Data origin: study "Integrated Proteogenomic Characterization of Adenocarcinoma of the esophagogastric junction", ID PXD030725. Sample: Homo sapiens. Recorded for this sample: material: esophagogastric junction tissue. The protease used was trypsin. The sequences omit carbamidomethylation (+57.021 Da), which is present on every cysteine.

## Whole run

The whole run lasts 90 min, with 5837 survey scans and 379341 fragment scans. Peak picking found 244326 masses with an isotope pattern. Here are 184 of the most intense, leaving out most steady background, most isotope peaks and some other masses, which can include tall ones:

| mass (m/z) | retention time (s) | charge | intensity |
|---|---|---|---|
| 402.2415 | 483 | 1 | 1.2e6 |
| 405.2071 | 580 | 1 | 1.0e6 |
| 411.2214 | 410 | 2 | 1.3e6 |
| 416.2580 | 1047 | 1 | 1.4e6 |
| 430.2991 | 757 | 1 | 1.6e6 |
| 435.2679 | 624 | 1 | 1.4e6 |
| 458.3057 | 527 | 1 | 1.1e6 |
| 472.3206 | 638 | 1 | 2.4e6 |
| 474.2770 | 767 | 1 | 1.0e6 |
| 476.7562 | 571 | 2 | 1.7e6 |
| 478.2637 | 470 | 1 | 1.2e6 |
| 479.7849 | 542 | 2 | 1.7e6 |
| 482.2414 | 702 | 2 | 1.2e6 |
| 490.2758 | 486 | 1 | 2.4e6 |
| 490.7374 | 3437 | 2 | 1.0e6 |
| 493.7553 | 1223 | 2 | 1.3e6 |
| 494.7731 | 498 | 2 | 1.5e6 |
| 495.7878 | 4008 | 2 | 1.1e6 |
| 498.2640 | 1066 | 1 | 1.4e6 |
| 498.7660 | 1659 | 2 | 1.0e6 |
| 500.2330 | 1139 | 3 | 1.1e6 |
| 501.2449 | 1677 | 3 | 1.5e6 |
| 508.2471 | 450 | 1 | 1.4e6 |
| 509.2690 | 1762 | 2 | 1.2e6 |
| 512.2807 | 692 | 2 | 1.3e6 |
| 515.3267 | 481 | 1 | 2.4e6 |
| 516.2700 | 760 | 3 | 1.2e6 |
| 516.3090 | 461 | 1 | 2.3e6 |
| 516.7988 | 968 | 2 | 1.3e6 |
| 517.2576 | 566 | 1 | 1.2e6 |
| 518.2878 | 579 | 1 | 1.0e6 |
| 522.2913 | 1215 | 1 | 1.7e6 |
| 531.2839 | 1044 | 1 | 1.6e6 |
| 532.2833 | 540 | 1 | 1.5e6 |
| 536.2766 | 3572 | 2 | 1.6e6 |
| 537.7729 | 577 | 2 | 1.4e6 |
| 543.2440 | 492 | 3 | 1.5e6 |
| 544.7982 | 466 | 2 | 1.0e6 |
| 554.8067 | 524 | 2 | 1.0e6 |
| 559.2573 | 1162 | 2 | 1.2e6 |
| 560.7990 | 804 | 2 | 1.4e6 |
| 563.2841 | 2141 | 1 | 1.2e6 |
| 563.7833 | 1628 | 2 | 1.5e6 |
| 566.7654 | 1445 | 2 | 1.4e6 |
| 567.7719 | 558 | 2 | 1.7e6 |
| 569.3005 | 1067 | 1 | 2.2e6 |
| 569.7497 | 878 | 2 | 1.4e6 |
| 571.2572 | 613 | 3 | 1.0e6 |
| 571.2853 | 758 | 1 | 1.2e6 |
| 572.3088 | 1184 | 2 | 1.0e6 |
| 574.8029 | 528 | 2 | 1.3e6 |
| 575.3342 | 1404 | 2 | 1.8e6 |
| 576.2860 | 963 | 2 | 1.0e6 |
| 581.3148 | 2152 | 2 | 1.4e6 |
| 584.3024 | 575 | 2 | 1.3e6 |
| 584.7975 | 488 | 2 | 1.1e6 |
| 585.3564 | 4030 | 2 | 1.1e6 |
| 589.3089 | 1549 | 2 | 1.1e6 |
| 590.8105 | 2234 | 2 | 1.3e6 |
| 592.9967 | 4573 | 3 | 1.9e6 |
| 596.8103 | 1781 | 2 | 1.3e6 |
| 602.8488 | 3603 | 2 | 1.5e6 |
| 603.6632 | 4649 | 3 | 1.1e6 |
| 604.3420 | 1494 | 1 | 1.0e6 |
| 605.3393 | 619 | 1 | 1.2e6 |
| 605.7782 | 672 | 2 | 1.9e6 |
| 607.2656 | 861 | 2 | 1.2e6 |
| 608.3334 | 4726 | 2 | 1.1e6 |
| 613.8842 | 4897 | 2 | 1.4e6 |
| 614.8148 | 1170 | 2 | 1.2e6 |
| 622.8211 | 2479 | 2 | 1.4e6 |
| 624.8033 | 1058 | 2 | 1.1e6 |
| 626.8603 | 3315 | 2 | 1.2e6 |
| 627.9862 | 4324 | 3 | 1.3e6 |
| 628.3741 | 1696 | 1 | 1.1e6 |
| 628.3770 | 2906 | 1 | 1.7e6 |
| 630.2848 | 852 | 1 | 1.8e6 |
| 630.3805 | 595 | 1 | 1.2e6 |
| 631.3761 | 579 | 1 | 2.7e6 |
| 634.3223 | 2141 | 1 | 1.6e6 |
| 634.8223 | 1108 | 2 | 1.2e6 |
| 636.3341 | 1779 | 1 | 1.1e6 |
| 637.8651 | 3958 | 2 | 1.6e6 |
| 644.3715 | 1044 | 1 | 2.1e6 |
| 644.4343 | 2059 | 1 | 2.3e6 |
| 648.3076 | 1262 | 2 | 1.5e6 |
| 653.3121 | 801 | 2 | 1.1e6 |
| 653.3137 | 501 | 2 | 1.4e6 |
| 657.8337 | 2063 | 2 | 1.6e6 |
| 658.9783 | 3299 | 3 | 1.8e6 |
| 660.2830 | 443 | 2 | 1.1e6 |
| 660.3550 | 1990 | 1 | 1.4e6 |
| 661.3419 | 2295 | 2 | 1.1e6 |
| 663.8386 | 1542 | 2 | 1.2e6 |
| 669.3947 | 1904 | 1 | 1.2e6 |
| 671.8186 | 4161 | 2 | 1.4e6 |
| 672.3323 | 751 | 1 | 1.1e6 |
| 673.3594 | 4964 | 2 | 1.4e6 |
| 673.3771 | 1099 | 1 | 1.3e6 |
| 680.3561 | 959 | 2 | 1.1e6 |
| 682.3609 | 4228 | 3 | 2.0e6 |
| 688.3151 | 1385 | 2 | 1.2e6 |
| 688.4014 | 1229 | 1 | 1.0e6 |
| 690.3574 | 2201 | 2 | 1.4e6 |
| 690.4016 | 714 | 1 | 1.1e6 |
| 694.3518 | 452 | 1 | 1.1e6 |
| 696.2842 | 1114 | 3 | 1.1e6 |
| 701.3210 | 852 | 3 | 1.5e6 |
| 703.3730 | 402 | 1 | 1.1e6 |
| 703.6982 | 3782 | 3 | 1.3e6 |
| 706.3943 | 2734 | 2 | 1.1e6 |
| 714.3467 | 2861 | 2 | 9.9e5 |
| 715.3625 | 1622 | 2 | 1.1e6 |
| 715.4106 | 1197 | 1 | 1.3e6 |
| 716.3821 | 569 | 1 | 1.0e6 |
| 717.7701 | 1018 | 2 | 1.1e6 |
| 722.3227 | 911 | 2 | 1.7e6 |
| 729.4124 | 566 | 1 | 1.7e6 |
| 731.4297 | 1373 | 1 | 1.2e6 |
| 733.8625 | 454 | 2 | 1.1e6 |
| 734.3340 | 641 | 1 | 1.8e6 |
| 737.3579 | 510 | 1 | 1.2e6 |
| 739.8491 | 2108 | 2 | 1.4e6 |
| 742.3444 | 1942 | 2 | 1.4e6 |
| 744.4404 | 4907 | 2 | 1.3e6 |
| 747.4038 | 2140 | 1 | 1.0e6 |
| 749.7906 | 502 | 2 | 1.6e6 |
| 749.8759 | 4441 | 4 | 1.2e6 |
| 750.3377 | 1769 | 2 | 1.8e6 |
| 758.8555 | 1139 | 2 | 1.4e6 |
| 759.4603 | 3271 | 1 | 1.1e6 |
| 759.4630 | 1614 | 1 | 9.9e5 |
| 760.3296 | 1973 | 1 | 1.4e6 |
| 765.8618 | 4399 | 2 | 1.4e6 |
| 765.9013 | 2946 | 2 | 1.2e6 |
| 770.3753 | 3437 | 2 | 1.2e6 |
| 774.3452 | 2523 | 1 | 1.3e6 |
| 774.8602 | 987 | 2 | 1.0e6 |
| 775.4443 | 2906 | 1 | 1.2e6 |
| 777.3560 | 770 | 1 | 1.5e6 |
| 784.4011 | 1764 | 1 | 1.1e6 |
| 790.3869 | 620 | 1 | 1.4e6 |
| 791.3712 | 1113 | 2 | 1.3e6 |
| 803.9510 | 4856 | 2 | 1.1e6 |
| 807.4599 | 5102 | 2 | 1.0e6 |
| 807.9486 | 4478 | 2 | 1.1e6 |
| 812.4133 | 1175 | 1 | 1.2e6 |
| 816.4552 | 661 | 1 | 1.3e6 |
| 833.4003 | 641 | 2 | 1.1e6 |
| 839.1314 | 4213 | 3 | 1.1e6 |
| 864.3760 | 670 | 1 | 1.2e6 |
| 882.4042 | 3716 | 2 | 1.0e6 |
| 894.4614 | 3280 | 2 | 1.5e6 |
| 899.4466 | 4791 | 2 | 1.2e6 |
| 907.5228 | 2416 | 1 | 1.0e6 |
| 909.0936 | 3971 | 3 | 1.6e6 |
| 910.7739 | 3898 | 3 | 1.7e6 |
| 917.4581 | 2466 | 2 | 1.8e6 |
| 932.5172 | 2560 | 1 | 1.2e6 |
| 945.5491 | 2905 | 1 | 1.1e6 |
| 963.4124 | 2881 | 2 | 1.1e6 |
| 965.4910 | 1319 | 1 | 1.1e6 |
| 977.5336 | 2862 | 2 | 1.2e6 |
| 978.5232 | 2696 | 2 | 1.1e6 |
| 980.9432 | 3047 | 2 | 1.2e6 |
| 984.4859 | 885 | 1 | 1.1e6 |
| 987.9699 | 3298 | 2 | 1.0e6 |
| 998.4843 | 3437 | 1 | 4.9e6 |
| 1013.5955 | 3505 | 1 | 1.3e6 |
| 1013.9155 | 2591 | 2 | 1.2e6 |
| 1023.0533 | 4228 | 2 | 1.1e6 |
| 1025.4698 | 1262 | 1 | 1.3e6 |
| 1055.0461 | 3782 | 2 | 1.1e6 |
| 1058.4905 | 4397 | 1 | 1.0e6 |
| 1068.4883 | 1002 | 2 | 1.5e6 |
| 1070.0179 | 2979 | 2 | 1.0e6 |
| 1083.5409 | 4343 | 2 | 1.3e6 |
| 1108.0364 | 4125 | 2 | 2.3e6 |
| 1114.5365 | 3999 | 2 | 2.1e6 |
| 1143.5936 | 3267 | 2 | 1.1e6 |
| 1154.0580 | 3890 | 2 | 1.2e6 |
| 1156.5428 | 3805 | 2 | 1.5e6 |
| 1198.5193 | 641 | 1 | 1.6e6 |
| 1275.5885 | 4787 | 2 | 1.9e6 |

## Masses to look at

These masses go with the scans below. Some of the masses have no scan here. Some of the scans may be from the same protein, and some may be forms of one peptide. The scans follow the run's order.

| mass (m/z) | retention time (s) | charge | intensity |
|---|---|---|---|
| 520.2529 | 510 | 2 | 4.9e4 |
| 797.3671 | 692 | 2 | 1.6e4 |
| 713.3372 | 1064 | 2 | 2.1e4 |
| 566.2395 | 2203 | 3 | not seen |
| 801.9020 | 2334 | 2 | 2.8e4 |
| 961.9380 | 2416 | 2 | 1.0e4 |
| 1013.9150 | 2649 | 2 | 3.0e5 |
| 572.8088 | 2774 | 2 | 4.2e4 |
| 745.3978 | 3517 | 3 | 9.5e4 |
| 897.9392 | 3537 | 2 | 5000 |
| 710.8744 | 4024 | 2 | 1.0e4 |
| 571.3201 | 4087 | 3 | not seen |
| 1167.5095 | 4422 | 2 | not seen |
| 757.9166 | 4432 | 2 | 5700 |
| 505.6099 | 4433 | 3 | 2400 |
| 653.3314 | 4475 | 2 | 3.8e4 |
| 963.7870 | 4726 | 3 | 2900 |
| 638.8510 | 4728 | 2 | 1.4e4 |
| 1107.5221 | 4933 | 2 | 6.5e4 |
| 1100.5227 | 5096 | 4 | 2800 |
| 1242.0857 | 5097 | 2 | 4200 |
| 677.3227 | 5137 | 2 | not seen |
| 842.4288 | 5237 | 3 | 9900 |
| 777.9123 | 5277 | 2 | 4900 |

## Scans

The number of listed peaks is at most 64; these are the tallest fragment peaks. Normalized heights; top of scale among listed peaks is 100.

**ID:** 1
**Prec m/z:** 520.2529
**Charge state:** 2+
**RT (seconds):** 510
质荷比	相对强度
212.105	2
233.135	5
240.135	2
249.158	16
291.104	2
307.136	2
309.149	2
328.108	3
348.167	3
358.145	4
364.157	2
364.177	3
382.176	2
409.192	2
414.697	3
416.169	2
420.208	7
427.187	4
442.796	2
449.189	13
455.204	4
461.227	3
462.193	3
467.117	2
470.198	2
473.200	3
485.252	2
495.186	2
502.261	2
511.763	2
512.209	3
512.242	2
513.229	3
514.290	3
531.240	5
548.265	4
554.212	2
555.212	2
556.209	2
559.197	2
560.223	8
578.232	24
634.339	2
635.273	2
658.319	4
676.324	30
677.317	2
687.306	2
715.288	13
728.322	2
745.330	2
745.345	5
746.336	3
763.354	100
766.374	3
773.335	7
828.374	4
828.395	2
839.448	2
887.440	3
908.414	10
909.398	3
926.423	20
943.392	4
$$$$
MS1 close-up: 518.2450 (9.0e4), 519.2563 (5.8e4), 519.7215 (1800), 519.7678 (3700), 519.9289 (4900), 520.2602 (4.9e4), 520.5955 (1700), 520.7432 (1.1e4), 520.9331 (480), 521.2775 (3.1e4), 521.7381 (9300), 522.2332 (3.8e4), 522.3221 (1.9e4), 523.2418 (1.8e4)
Fragment assignments:
mz,ion
420.21,y4
548.27,y5
676.32,y7
763.35,y8
382.18,y8^2
926.42,y9
531.24,y5-17
658.32,y7-18
745.35,y8-18
746.34,y8-17
908.41,y9-18
909.40,y9-17
455.20,y9-17^2
249.16,a2
Possible identities:
#1 LYSGAQTDGK (99%)

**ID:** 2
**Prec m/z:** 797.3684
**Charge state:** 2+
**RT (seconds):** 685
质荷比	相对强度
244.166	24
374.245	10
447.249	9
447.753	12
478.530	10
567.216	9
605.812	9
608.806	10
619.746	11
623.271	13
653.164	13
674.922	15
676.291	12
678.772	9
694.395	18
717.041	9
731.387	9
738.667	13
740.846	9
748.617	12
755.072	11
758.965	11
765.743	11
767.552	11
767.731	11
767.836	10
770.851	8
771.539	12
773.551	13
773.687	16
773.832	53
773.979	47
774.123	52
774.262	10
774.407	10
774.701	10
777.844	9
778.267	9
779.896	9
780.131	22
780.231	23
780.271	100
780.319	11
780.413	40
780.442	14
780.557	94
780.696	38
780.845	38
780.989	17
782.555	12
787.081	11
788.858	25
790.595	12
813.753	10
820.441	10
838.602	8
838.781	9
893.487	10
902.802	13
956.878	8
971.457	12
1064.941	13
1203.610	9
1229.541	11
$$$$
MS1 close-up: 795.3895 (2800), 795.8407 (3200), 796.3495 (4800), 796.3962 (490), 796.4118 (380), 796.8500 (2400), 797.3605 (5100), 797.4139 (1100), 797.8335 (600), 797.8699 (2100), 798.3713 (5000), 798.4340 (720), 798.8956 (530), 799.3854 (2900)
Fragment assignments:
mz,ion
244.17,y2
971.46,y8
1229.54,y10
623.27,b5
788.86,p-17^2
Possible identities:
#1 NHLEEHTDTCLPK (90%)

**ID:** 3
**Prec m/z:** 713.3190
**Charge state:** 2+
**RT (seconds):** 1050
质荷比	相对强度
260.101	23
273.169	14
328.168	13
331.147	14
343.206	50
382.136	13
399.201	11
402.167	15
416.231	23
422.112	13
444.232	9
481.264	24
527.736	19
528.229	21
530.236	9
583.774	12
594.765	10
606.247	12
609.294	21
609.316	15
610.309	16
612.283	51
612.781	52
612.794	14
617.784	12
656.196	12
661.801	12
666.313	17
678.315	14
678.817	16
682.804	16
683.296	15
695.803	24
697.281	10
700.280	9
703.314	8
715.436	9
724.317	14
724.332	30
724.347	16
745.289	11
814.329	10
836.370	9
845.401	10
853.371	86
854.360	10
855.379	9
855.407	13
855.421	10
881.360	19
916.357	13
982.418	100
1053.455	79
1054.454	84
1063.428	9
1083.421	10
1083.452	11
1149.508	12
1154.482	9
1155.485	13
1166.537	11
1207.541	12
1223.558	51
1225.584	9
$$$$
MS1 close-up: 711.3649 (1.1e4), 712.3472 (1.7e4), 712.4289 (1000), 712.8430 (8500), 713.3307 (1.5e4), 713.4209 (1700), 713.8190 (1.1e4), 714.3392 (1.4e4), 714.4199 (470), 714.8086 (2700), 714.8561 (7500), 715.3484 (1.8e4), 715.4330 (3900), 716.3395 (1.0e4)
Fragment assignments:
mz,ion
343.21,y3
609.32,y5
724.33,y6
853.37,y7
982.42,y8
1053.46,y9
1166.54,y10
583.77,y10^2
1223.56,y11
612.28,y11^2
444.23,b5
1083.45,b10
1154.48,b11
1149.51,y10-17
416.23,a5
382.14,int DEH
612.78,y11^2 isotope
1054.45,y9 isotope
Possible identities:
#1 AMGLAEEDEHAPR (99%)

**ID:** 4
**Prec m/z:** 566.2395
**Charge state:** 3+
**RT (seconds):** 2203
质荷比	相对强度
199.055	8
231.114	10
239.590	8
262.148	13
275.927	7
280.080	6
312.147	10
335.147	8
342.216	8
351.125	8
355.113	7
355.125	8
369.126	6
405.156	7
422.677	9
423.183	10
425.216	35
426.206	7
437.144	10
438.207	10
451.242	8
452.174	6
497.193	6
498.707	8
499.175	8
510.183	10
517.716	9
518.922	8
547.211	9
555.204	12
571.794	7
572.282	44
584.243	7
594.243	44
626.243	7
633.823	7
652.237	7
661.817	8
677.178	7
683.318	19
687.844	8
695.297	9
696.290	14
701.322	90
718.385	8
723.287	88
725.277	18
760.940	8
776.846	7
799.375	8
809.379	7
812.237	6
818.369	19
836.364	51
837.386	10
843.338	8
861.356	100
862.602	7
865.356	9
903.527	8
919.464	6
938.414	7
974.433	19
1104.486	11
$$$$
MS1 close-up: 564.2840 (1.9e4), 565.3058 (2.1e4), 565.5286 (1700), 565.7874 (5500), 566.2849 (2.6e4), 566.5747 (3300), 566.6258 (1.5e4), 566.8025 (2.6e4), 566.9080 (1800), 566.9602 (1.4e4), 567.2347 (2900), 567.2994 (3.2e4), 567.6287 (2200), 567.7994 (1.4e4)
Fragment assignments:
mz,ion
262.15,y2
425.22,y3
572.28,y4
701.32,y5
861.36,y6
974.43,y7
594.24,b6
723.29,b7
836.36,b8
498.71,b9^2
683.32,y5-18
843.34,y6-18
422.68,y6-17^2
351.13,b3-18
818.37,b8-18
437.14,int CEF
Possible identities:
#1 AHCGPAELCEFYSR (99%)

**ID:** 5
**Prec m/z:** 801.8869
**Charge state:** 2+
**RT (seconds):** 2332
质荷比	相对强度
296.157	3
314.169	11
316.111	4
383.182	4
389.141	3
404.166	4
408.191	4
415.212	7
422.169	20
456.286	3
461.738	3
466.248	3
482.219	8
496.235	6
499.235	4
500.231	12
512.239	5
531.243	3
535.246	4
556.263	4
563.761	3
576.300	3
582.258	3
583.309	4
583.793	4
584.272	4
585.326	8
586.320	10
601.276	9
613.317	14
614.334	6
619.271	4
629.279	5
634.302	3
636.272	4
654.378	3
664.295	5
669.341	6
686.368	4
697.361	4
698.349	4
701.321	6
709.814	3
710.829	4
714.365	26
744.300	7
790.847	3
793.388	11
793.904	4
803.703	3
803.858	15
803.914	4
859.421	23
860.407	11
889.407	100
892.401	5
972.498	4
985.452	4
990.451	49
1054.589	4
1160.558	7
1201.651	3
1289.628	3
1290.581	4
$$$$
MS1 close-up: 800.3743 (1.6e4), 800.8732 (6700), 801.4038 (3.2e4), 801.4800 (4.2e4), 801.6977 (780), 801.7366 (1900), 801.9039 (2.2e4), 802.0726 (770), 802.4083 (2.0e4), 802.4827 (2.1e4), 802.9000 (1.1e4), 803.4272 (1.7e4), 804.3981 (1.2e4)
Fragment assignments:
mz,ion
422.17,y3
535.25,y4
664.30,y5
889.41,y7
990.45,y8
1160.56,y10
314.17,b3
500.23,b5
613.32,b6
714.37,b7
296.16,b3-18
482.22,b5-18
585.33,a6
686.37,a7
316.11,int EEG
Possible identities:
#1 ALEEGLTPQEICDK (99%)

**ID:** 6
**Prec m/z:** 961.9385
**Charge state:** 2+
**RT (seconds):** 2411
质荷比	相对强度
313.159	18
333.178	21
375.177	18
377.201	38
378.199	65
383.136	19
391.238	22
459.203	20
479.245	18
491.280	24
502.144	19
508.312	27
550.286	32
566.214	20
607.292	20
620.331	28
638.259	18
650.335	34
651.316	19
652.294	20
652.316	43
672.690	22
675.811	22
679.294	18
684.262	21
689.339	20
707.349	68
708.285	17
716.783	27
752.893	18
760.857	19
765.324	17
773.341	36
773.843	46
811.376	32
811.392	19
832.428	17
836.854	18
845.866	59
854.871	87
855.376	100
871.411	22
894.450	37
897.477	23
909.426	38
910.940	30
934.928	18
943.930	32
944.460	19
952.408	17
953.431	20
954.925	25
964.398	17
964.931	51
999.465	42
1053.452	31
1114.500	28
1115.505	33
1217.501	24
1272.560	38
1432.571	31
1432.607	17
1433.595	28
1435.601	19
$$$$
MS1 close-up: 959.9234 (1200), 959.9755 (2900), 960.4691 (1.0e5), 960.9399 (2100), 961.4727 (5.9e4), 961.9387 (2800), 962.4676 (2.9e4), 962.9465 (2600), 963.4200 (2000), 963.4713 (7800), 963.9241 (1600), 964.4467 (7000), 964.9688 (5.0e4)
Fragment assignments:
mz,ion
377.20,y3
650.34,y6
707.35,y7
999.47,y9
1114.50,y10
1272.56,y12
1432.61,y13
773.34,y14^2
854.87,y15^2
378.20,b3
491.28,b4
651.32,b5
1053.45,b9
689.34,y7-18
708.29,y13-17^2
845.87,y15-18^2
953.43,p-17^2
773.84,y14^2 isotope
855.38,y15^2 isotope
1115.51,y10 isotope
Possible identities:
#1 TLYLCGTDEYGTATETK (99%)

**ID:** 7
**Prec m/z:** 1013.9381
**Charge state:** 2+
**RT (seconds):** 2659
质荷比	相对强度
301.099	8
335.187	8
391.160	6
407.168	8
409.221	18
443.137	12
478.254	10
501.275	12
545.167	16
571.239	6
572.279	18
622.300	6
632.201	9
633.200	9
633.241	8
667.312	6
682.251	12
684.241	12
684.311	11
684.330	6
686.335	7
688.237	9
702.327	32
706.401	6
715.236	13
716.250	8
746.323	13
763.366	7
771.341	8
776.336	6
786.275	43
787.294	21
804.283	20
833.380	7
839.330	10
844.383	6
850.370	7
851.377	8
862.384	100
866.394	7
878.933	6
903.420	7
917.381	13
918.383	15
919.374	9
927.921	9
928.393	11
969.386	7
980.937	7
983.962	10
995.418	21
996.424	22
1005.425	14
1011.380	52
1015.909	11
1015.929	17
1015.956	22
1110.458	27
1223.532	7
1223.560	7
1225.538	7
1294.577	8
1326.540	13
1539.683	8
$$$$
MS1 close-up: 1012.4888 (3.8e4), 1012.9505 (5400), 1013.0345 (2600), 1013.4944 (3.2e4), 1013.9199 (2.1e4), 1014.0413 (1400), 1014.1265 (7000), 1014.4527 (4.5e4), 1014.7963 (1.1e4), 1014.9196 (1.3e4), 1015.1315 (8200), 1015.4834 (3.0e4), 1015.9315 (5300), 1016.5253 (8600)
Fragment assignments:
mz,ion
409.22,y3
572.28,y4
866.39,y6
995.42,y7
1539.68,y12
862.38,y14^2
702.33,b7
903.42,b9
918.38,y15-17^2
571.24,b6-18
684.31,b7-18
771.34,b8-18
1005.43,p-17^2
996.42,y7 isotope
Possible identities:
#1 SSEPSTLSNEEYMYAYR (99%)

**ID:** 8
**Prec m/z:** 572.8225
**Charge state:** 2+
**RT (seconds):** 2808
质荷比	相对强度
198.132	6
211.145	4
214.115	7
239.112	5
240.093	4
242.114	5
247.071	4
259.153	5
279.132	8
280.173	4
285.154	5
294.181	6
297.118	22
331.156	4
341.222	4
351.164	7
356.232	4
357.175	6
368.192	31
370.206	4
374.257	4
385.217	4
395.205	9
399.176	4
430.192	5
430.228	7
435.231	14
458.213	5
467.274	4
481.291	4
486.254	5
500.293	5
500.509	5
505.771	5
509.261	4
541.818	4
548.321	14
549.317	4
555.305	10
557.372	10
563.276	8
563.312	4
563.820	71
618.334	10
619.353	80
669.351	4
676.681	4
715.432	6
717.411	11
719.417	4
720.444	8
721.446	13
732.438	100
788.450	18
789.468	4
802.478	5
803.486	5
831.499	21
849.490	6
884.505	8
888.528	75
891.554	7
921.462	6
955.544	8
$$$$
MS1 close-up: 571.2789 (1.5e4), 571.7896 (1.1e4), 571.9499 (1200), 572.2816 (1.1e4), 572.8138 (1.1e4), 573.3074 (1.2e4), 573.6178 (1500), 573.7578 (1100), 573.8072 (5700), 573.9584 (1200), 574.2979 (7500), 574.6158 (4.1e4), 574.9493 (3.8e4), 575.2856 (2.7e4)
Fragment assignments:
mz,ion
279.13,y2
435.23,y3
548.32,y4
619.35,y5
732.44,y6
831.50,y7
888.53,y8
239.11,b2-18
240.09,b2-17
297.12,b3-17
395.21,b4-18
849.49,b8-17
563.82,p-18^2
285.15,int QGV
Possible identities:
#1 QQGVLALRPY (99%)

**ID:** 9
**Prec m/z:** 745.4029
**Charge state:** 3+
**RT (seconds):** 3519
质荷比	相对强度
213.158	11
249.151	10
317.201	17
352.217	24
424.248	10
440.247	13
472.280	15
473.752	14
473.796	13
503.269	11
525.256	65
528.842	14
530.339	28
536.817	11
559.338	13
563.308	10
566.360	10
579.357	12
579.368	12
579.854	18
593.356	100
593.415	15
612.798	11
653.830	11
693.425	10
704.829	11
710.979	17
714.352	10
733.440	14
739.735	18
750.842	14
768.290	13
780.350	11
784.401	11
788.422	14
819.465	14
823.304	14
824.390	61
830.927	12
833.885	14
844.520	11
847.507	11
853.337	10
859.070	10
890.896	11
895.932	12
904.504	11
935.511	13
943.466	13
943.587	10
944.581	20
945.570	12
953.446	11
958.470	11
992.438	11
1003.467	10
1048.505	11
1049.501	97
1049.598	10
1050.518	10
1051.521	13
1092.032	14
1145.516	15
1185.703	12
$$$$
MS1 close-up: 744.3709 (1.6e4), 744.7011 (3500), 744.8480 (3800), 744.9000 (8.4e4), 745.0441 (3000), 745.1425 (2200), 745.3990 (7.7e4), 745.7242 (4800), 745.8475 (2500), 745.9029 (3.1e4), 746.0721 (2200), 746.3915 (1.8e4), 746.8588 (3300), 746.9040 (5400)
Fragment assignments:
mz,ion
824.39,y7
1049.50,y9
525.26,y9^2
844.52,b8
943.59,b9
528.84,b10^2
1185.70,b11
593.36,b11^2
739.74,p-17^3
Possible identities:
#1 HLRPGGILVLEPQPWSSYGK (90%)

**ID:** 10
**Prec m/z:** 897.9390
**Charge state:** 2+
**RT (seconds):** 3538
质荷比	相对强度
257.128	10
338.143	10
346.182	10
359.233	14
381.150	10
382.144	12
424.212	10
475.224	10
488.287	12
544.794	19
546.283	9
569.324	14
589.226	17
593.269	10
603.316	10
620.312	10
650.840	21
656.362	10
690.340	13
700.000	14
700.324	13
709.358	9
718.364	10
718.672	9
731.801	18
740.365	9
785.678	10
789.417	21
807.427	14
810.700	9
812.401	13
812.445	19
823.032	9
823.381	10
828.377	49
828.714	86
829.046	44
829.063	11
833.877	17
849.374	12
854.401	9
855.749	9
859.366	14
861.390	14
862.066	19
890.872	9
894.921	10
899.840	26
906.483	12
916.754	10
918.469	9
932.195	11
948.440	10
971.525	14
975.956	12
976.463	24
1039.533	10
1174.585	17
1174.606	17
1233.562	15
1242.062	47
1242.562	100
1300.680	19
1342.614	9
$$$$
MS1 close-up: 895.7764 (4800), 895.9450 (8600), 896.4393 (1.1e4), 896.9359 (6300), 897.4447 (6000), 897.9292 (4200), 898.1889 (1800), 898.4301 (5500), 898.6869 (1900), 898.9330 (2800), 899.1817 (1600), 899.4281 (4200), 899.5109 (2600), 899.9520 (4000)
Fragment assignments:
mz,ion
488.29,y4
346.18,b3
475.22,b4
861.39,b8
948.44,b9
Possible identities:
#1 LTMELTGDSMEVKPIM (55%)
#2 none of these (45%)

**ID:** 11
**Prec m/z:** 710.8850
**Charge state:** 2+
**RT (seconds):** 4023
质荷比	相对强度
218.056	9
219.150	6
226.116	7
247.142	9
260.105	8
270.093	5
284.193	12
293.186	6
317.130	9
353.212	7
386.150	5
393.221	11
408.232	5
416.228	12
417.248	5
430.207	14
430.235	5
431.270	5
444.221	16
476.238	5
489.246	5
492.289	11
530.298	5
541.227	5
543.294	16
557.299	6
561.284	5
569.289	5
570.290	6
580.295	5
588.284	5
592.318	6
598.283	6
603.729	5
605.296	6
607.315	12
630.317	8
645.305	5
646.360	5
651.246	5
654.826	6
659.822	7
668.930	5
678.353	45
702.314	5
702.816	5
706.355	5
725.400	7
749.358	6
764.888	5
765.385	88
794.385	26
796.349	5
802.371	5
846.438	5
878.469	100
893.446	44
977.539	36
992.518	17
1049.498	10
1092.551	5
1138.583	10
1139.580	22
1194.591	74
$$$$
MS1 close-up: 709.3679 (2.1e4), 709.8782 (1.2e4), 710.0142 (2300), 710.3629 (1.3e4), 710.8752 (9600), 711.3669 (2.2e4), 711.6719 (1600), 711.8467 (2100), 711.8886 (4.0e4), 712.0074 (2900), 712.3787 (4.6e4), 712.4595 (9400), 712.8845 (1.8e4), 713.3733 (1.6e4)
Fragment assignments:
mz,ion
393.22,y3
492.29,y4
607.32,y5
678.35,y6
765.39,y7
878.47,y8
977.54,y9
569.29,y10^2
1194.59,y11
284.19,b3
444.22,b4
543.29,b5
725.40,b7-18
416.23,a4
219.15,int VF-28
247.14,int VF
260.11,int CV
430.21,int IGCV
Possible identities:
#1 IIGCVLSADVFAR (99%)

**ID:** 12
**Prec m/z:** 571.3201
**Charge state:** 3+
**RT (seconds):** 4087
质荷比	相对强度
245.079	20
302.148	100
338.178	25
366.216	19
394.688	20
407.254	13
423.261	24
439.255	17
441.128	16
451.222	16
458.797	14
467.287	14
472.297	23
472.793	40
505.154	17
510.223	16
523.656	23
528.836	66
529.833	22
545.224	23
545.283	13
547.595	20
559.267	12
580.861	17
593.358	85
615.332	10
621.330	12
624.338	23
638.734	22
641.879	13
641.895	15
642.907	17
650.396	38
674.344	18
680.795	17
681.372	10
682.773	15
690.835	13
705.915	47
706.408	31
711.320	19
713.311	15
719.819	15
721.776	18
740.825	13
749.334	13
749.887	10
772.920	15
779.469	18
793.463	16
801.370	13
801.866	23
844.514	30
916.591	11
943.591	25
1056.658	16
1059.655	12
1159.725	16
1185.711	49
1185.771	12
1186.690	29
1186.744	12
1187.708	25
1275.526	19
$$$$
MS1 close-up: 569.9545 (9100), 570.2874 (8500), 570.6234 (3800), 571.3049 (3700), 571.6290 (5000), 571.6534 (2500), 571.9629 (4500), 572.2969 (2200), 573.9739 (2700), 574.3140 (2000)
Against scan 9, this peptide measures about 522.25 Da lighter. The peaks in common include that scan's b8, b9, b10^2, b11 and b11^2. Moved by the same mass: that scan's y7 to 302.15 (y2 here).
Fragment assignments:
mz,ion
302.15,y2
407.25,b3
366.22,b7^2
844.51,b8
943.59,b9
472.30,b9^2
1056.66,b10
528.84,b10^2
1185.71,b11
593.36,b11^2
641.88,b12^2
705.92,b13^2
439.26,int VLEP
Possible identities:
#1 HLRPGGILVLEPQPW (99%)

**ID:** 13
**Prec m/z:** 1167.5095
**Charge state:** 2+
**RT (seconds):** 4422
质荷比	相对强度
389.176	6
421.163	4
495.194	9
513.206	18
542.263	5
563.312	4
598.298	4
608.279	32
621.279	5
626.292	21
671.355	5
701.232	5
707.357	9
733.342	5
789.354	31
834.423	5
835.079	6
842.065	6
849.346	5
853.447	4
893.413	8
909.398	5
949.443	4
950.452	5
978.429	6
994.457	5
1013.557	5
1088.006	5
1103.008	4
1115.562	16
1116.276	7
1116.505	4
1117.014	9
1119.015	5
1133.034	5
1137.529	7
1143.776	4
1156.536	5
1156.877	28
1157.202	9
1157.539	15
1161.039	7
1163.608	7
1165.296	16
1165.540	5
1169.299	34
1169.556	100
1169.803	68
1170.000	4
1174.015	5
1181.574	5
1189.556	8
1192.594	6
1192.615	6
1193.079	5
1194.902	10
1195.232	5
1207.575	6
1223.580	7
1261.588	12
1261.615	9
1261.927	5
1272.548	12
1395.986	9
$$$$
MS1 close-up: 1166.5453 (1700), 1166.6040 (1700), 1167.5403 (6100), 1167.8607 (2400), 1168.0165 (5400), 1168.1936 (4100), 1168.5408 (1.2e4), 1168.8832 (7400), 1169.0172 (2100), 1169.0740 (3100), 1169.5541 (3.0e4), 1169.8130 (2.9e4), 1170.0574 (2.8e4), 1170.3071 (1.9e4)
Against scan 6, this peptide measures about 411.14 Da heavier. Recurring here: that scan's y7 and y12. Moved by the same mass: that scan's b3 to 789.35 (b6 here).
Fragment assignments:
mz,ion
707.36,y7
608.28,y11^2
1272.55,y12
513.21,b4
626.29,b5
789.35,b6
1103.01,y19-18^2
495.19,b4-18
598.30,a5
Possible identities:
#1 (pyro)-QWNTLYLCGTDEYGTATETK (90%)

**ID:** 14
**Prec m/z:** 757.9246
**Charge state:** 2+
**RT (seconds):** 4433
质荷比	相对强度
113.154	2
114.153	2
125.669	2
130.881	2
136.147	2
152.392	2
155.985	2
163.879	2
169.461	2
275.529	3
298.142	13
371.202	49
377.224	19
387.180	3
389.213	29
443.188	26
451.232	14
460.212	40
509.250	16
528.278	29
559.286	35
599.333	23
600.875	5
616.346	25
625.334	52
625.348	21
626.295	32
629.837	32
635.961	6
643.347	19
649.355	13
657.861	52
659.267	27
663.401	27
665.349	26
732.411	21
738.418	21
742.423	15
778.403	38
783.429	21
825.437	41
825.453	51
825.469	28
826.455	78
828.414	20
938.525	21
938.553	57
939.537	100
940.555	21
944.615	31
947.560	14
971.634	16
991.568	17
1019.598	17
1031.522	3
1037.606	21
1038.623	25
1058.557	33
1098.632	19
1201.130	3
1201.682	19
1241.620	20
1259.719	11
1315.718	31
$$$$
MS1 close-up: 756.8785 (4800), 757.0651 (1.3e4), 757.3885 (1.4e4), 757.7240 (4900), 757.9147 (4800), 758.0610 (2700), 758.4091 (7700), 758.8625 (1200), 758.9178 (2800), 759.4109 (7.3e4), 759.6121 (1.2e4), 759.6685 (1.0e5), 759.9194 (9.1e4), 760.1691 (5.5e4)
Fragment assignments:
mz,ion
389.21,y3
625.35,y5
738.42,y6
825.45,y7
938.55,y8
1037.61,y9
657.86,y12^2
371.20,y3-18
509.25,y4-17
1019.60,y9-18
649.36,y12-17^2
460.21,b5-18
559.29,b6-18
Possible identities:
#1 SLGGYVLSLVHDVR (99%)

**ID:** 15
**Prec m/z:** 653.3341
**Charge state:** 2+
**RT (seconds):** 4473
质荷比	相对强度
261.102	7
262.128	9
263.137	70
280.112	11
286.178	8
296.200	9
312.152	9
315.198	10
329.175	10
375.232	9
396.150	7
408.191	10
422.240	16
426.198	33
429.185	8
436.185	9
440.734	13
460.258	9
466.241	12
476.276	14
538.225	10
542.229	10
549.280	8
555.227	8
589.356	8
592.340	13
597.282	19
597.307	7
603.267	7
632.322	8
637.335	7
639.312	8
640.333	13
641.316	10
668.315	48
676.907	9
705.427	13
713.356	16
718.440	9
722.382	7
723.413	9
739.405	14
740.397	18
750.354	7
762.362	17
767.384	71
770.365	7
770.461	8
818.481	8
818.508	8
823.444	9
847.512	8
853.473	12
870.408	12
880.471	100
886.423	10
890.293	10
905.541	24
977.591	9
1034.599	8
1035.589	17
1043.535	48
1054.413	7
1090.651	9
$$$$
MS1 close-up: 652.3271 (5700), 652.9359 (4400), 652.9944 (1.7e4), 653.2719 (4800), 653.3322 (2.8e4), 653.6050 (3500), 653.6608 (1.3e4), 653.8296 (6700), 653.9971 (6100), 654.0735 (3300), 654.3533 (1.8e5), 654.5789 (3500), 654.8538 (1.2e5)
Fragment assignments:
mz,ion
263.14,y2
426.20,y3
466.24,b4
597.28,b5
668.32,b6
767.38,b7
880.47,b8
440.73,b8^2
1043.54,b9
408.19,y3-18
750.35,b7-17
Possible identities:
#1 HQISMAVIYPF (99%)

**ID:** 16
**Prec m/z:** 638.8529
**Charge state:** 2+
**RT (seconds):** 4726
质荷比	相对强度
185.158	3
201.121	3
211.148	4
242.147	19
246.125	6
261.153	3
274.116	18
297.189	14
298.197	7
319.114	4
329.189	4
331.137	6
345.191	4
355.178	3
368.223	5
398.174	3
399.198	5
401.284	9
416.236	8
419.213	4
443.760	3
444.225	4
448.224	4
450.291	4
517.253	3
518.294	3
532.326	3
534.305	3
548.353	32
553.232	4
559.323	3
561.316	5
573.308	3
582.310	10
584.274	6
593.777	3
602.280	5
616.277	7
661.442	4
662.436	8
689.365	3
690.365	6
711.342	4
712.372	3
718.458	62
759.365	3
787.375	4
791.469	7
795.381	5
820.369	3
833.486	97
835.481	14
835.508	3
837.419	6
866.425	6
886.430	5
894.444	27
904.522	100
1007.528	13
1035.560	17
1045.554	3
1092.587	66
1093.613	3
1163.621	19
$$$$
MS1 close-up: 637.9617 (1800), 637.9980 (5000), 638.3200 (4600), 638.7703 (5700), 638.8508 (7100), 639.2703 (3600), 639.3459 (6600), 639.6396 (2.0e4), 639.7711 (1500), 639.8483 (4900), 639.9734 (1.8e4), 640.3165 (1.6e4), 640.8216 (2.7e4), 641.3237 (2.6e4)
Fragment assignments:
mz,ion
401.28,y3
548.35,y4
661.44,y5
718.46,y6
833.49,y7
904.52,y8
1035.56,y9
518.29,y9^2
1092.59,y10
1163.62,y11
582.31,y11^2
242.15,b3
444.23,b5
616.28,b7
443.76,y8-18^2
573.31,y11-18^2
355.18,b4-18
711.34,b8-18
Possible identities:
#1 LAGMADGLFLLR (99%)

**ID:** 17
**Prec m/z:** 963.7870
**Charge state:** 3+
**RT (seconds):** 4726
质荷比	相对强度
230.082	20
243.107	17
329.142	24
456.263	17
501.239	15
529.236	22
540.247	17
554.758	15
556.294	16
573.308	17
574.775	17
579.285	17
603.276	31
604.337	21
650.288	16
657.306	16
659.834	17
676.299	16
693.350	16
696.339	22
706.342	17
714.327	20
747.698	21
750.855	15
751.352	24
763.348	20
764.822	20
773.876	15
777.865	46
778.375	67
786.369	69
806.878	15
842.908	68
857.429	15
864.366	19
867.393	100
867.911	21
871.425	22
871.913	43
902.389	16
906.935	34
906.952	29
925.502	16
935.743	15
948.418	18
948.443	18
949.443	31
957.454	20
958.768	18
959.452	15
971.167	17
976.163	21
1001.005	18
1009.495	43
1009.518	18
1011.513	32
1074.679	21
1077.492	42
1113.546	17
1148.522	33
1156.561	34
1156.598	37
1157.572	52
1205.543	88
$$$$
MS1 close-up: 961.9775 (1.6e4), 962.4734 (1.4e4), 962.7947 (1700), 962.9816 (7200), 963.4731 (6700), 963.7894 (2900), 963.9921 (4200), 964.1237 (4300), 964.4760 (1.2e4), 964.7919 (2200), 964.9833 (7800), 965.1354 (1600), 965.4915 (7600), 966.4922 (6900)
Fragment assignments:
mz,ion
243.11,y2
948.44,y8
1077.49,y9
1148.52,y10
574.78,y10^2
1205.54,y11
603.28,y11^2
867.39,y16^2
329.14,b3
1009.52,b9
1156.56,b10
750.86,b13^2
786.37,b14^2
842.91,b15^2
871.43,b16^2
906.94,b17^2
777.87,b14-17^2
751.35,b13^2 isotope
Possible identities:
#1 DNVPFHSLVFPCSALGAEDNYTLVSH (90%)

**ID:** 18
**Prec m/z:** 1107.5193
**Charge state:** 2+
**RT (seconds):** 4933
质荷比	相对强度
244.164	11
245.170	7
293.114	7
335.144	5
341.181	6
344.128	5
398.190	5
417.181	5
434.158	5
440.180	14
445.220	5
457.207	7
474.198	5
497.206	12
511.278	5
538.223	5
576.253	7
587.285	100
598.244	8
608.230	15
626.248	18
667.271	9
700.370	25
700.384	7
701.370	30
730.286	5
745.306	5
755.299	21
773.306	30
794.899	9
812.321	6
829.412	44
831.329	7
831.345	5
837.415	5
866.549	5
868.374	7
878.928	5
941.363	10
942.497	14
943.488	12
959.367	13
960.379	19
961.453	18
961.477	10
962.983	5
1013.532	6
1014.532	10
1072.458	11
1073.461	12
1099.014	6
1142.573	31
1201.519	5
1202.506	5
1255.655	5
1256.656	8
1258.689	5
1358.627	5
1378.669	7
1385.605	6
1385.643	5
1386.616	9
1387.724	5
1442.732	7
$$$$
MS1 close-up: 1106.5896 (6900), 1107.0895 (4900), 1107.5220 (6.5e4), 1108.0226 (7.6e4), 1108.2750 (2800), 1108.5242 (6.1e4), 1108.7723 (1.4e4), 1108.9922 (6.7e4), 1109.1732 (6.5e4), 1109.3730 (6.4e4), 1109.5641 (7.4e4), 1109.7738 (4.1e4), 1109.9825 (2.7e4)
Fragment assignments:
mz,ion
244.16,y2
587.29,y5
700.37,y6
829.41,y7
942.50,y8
1013.53,y9
1142.57,y10
1255.66,y11
794.90,y14^2
961.48,y17^2
293.11,b2
440.18,b3
497.21,b4
626.25,b5
773.31,b6
959.37,b8
1072.46,b9
1201.52,b10
1385.64,b12
341.18,y3-18
878.93,y16-18^2
608.23,b5-18
755.30,b6-18
812.32,b7-18
941.36,b8-18
1099.01,p-17^2
344.13,int PMD
1073.46,b9 isotope
Possible identities:
#1 EYFGEFGEIEAIELPMDPK (99%)

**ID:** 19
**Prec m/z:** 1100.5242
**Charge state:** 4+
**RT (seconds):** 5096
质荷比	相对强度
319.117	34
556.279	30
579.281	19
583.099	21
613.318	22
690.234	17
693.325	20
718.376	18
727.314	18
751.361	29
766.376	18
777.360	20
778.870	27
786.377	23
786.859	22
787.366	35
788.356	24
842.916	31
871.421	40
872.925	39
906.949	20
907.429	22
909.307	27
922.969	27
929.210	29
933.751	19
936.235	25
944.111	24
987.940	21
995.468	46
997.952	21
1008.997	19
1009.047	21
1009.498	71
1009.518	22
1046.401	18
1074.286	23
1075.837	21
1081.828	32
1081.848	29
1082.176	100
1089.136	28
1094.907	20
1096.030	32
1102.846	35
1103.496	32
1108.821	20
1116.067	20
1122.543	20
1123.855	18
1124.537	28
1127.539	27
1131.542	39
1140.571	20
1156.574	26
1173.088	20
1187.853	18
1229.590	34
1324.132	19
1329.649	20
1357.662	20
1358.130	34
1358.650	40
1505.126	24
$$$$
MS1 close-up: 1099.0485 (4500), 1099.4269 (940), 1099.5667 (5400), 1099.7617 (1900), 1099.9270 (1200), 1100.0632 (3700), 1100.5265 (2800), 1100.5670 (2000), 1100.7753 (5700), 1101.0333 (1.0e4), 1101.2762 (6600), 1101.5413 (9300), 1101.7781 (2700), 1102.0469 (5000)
Relative to scan 17, this peptide measures about 1509.73 Da heavier. Shared peaks include scan 17's b9, b10, b14^2, b15^2, b16^2 and b17^2. Shifted by that mass, divided by the ion's charge: scan 17's y10^2 to 1329.65 (y23^2 here), y11^2 to 1358.13 (y24^2 here).
Fragment assignments:
mz,ion
1229.59,y21^2
1329.65,y23^2
1358.13,y24^2
1081.85,y29^3
1357.66,y36^3
1009.52,b9
1156.57,b10
786.38,b14^2
842.92,b15^2
871.42,b16^2
906.95,b17^2
1324.13,b24^2
995.47,b27^3
777.36,b14-18^2
1358.65,b25-18^2
1096.03,p-18^4
1082.18,y29^3 isotope
Possible identities:
#1 DNVPFHSLVFPCSALGAEDNYTLVSHLIATEYLNYEDGK (90%)

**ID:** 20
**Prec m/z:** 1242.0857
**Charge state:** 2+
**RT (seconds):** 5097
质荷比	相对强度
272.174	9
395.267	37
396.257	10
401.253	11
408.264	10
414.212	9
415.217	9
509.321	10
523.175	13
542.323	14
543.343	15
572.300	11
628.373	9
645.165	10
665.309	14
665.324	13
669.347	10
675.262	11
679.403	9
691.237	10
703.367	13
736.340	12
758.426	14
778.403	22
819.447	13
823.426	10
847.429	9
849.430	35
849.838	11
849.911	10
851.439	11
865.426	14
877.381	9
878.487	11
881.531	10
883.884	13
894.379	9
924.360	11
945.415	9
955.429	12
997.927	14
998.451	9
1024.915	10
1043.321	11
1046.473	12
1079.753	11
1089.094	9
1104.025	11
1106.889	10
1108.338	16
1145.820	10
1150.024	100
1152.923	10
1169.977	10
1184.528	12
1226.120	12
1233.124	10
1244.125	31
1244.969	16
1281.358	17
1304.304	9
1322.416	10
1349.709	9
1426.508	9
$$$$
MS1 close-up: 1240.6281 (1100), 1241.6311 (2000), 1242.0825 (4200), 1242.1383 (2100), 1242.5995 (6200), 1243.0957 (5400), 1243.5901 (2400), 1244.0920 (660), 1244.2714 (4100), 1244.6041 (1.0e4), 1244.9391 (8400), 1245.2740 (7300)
Fragment assignments:
mz,ion
272.17,y2
665.32,y5
778.40,y6
865.43,y7
1150.02,y19^2
395.27,b4
542.32,b5
849.43,b7
847.43,y7-18
665.31,int PLFCF
Possible identities:
#1 AIPLFCFPDGNEWASLTEYPR (90%)

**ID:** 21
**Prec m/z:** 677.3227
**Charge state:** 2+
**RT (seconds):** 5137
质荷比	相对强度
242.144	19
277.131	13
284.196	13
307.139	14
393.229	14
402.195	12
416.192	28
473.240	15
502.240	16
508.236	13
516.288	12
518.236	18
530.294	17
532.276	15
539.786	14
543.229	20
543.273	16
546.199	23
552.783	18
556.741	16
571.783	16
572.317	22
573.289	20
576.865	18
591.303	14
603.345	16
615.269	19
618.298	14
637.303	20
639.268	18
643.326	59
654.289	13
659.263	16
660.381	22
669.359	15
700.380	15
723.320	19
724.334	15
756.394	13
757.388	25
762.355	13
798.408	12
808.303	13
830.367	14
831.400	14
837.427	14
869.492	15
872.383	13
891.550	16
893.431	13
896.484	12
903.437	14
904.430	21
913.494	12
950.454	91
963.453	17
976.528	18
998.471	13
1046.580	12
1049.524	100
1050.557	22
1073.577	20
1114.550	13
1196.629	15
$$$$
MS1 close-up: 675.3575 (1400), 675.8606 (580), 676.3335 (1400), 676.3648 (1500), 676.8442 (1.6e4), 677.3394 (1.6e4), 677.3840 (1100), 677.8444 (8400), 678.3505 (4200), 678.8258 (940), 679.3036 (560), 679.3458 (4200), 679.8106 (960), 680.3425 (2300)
Fragment assignments:
mz,ion
723.32,y6
893.43,y8
950.45,y9
1049.52,y10
518.24,b5
904.43,b8
618.30,y5-18
277.13,a2
Possible identities:
#1 (+26)-MFVGGLSWDTSK (85%)
#2 none of these (15%)

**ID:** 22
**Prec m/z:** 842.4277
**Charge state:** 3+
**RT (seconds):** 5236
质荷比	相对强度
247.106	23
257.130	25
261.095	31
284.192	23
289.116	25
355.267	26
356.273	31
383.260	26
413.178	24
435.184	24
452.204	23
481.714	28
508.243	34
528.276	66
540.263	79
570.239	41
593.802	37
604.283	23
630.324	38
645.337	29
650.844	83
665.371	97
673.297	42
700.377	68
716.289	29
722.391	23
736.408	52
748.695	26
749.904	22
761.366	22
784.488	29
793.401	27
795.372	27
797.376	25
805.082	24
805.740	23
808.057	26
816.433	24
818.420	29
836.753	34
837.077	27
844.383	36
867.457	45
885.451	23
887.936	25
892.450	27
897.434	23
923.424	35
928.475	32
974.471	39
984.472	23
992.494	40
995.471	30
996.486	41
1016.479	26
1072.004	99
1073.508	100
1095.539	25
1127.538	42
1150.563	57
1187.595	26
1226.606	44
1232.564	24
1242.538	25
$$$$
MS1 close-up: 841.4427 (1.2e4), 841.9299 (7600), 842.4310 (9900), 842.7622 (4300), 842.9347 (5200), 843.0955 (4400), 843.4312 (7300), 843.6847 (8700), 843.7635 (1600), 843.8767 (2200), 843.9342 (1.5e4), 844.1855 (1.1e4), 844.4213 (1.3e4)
Fragment assignments:
mz,ion
665.37,y7
736.41,y8
867.46,y9
996.49,y10
1127.54,y11
1226.61,y12
892.45,y17^2
1072.00,y20^2
284.19,b3
383.26,b4
355.27,a4
836.75,p-17^3
Possible identities:
#1 LIGVCQAEALMLVMEMAGGGPLHK (90%)

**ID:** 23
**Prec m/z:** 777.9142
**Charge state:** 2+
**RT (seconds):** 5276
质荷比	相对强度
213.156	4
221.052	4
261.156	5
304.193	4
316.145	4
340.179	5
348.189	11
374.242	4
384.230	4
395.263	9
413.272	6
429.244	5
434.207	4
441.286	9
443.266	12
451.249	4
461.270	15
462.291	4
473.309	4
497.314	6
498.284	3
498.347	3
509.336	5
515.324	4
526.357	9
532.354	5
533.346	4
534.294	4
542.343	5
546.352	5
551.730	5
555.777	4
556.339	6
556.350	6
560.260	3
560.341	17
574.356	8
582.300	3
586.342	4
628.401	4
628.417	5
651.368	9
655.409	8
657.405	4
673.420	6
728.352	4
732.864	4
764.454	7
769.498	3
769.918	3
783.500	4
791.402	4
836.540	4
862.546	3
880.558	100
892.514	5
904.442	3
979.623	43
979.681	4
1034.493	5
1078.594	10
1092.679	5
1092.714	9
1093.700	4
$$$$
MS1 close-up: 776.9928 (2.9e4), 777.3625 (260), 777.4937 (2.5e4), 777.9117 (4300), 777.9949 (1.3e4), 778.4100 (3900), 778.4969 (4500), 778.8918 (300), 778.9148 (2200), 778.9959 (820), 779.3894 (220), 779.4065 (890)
Fragment assignments:
mz,ion
651.37,y5
764.45,y6
892.51,y7
1078.59,y8
534.29,y4-18
Possible identities:
#1 FDTLWQLVEYLK (90%)

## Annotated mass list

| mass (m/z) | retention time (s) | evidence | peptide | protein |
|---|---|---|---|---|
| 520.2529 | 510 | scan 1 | LYSGAQTDGK | ZAP70 |
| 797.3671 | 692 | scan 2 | NHLEEHTDTCLPK | RFX5 |
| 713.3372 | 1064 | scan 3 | AMGLAEEDEHAPR | RFX5 |
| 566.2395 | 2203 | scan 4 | AHCGPAELCEFYSR | ZAP70 |
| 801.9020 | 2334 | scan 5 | ALEEGLTPQEICDK | MARS1 |
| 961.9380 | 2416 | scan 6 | TLYLCGTDEYGTATETK | MARS1 |
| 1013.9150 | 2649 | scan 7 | SSEPSTLSNEEYMYAYR | RFX5 |
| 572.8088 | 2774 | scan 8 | QQGVLALRPY | MARS1 |
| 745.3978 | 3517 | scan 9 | HLRPGGILVLEPQPWSSYGK | MEPCE |
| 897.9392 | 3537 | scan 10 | LTMELTGDSMEVKPIM (uncertain) | SUDS3, if the peptide is right |
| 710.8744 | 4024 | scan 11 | IIGCVLSADVFAR | MARS1 |
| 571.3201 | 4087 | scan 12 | HLRPGGILVLEPQPW | MEPCE |
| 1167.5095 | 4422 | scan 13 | (pyro)-QWNTLYLCGTDEYGTATETK | MARS1 |
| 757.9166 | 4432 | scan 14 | SLGGYVLSLVHDVR | ZAP70 |
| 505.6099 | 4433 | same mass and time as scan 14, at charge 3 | SLGGYVLSLVHDVR | ZAP70 |
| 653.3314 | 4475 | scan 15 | HQISMAVIYPF | DENND2D |
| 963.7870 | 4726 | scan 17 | DNVPFHSLVFPCSALGAEDNYTLVSH | MARS1 |
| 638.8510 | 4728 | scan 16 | LAGMADGLFLLR | ZAP70 |
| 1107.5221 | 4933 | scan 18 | EYFGEFGEIEAIELPMDPK | HNRNPAB |
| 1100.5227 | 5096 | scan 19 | DNVPFHSLVFPCSALGAEDNYTLVSHLIATEYLNYEDGK | MARS1 |
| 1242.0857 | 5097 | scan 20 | AIPLFCFPDGNEWASLTEYPR | DENND2D |
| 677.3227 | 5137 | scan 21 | (+26)-MFVGGLSWDTSK | HNRNPAB |
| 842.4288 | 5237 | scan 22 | LIGVCQAEALMLVMEMAGGGPLHK | ZAP70 |
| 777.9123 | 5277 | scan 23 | FDTLWQLVEYLK | ZAP70 |

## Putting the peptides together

- Scans 1, 4, 14, 16, 22 and 23: 6 peptides of Tyrosine-protein kinase ZAP-70 (ZAP70, P43403). These scans cover residues 26-37, 42-55, 76-89, 177-186, 229-240 and 401-424 of its 619 residues.
- Scans 2, 3 and 7: 3 peptides of DNA-binding protein RFX5 (RFX5, P48382). These scans cover residues 78-94, 98-110 and 248-260 of its 616 residues.
- Scans 5, 6, 8, 11, 13, 17 and 19: 7 peptides of Methionine--tRNA ligase, cytoplasmic (MARS1, P56192). These scans cover residues 192-201, 284-296, 302-335 and 555-593 of its 900 residues.
- Scans 9 and 12: 2 peptides of 7SK snRNA methylphosphate capping enzyme (MEPCE, Q7L2J0). These scans cover residues 606-625 of its 689 residues.
- Scans 15 and 20: 2 peptides of DENN domain-containing protein 2D (DENND2D, Q9H6A0). These scans cover residues 99-119 and 177-187 of its 471 residues.
- Scans 18 and 21: 2 peptides of Heterogeneous nuclear ribonucleoprotein A/B (HNRNPAB, Q99729). These scans cover residues 71-82 and 172-190 of its 332 residues.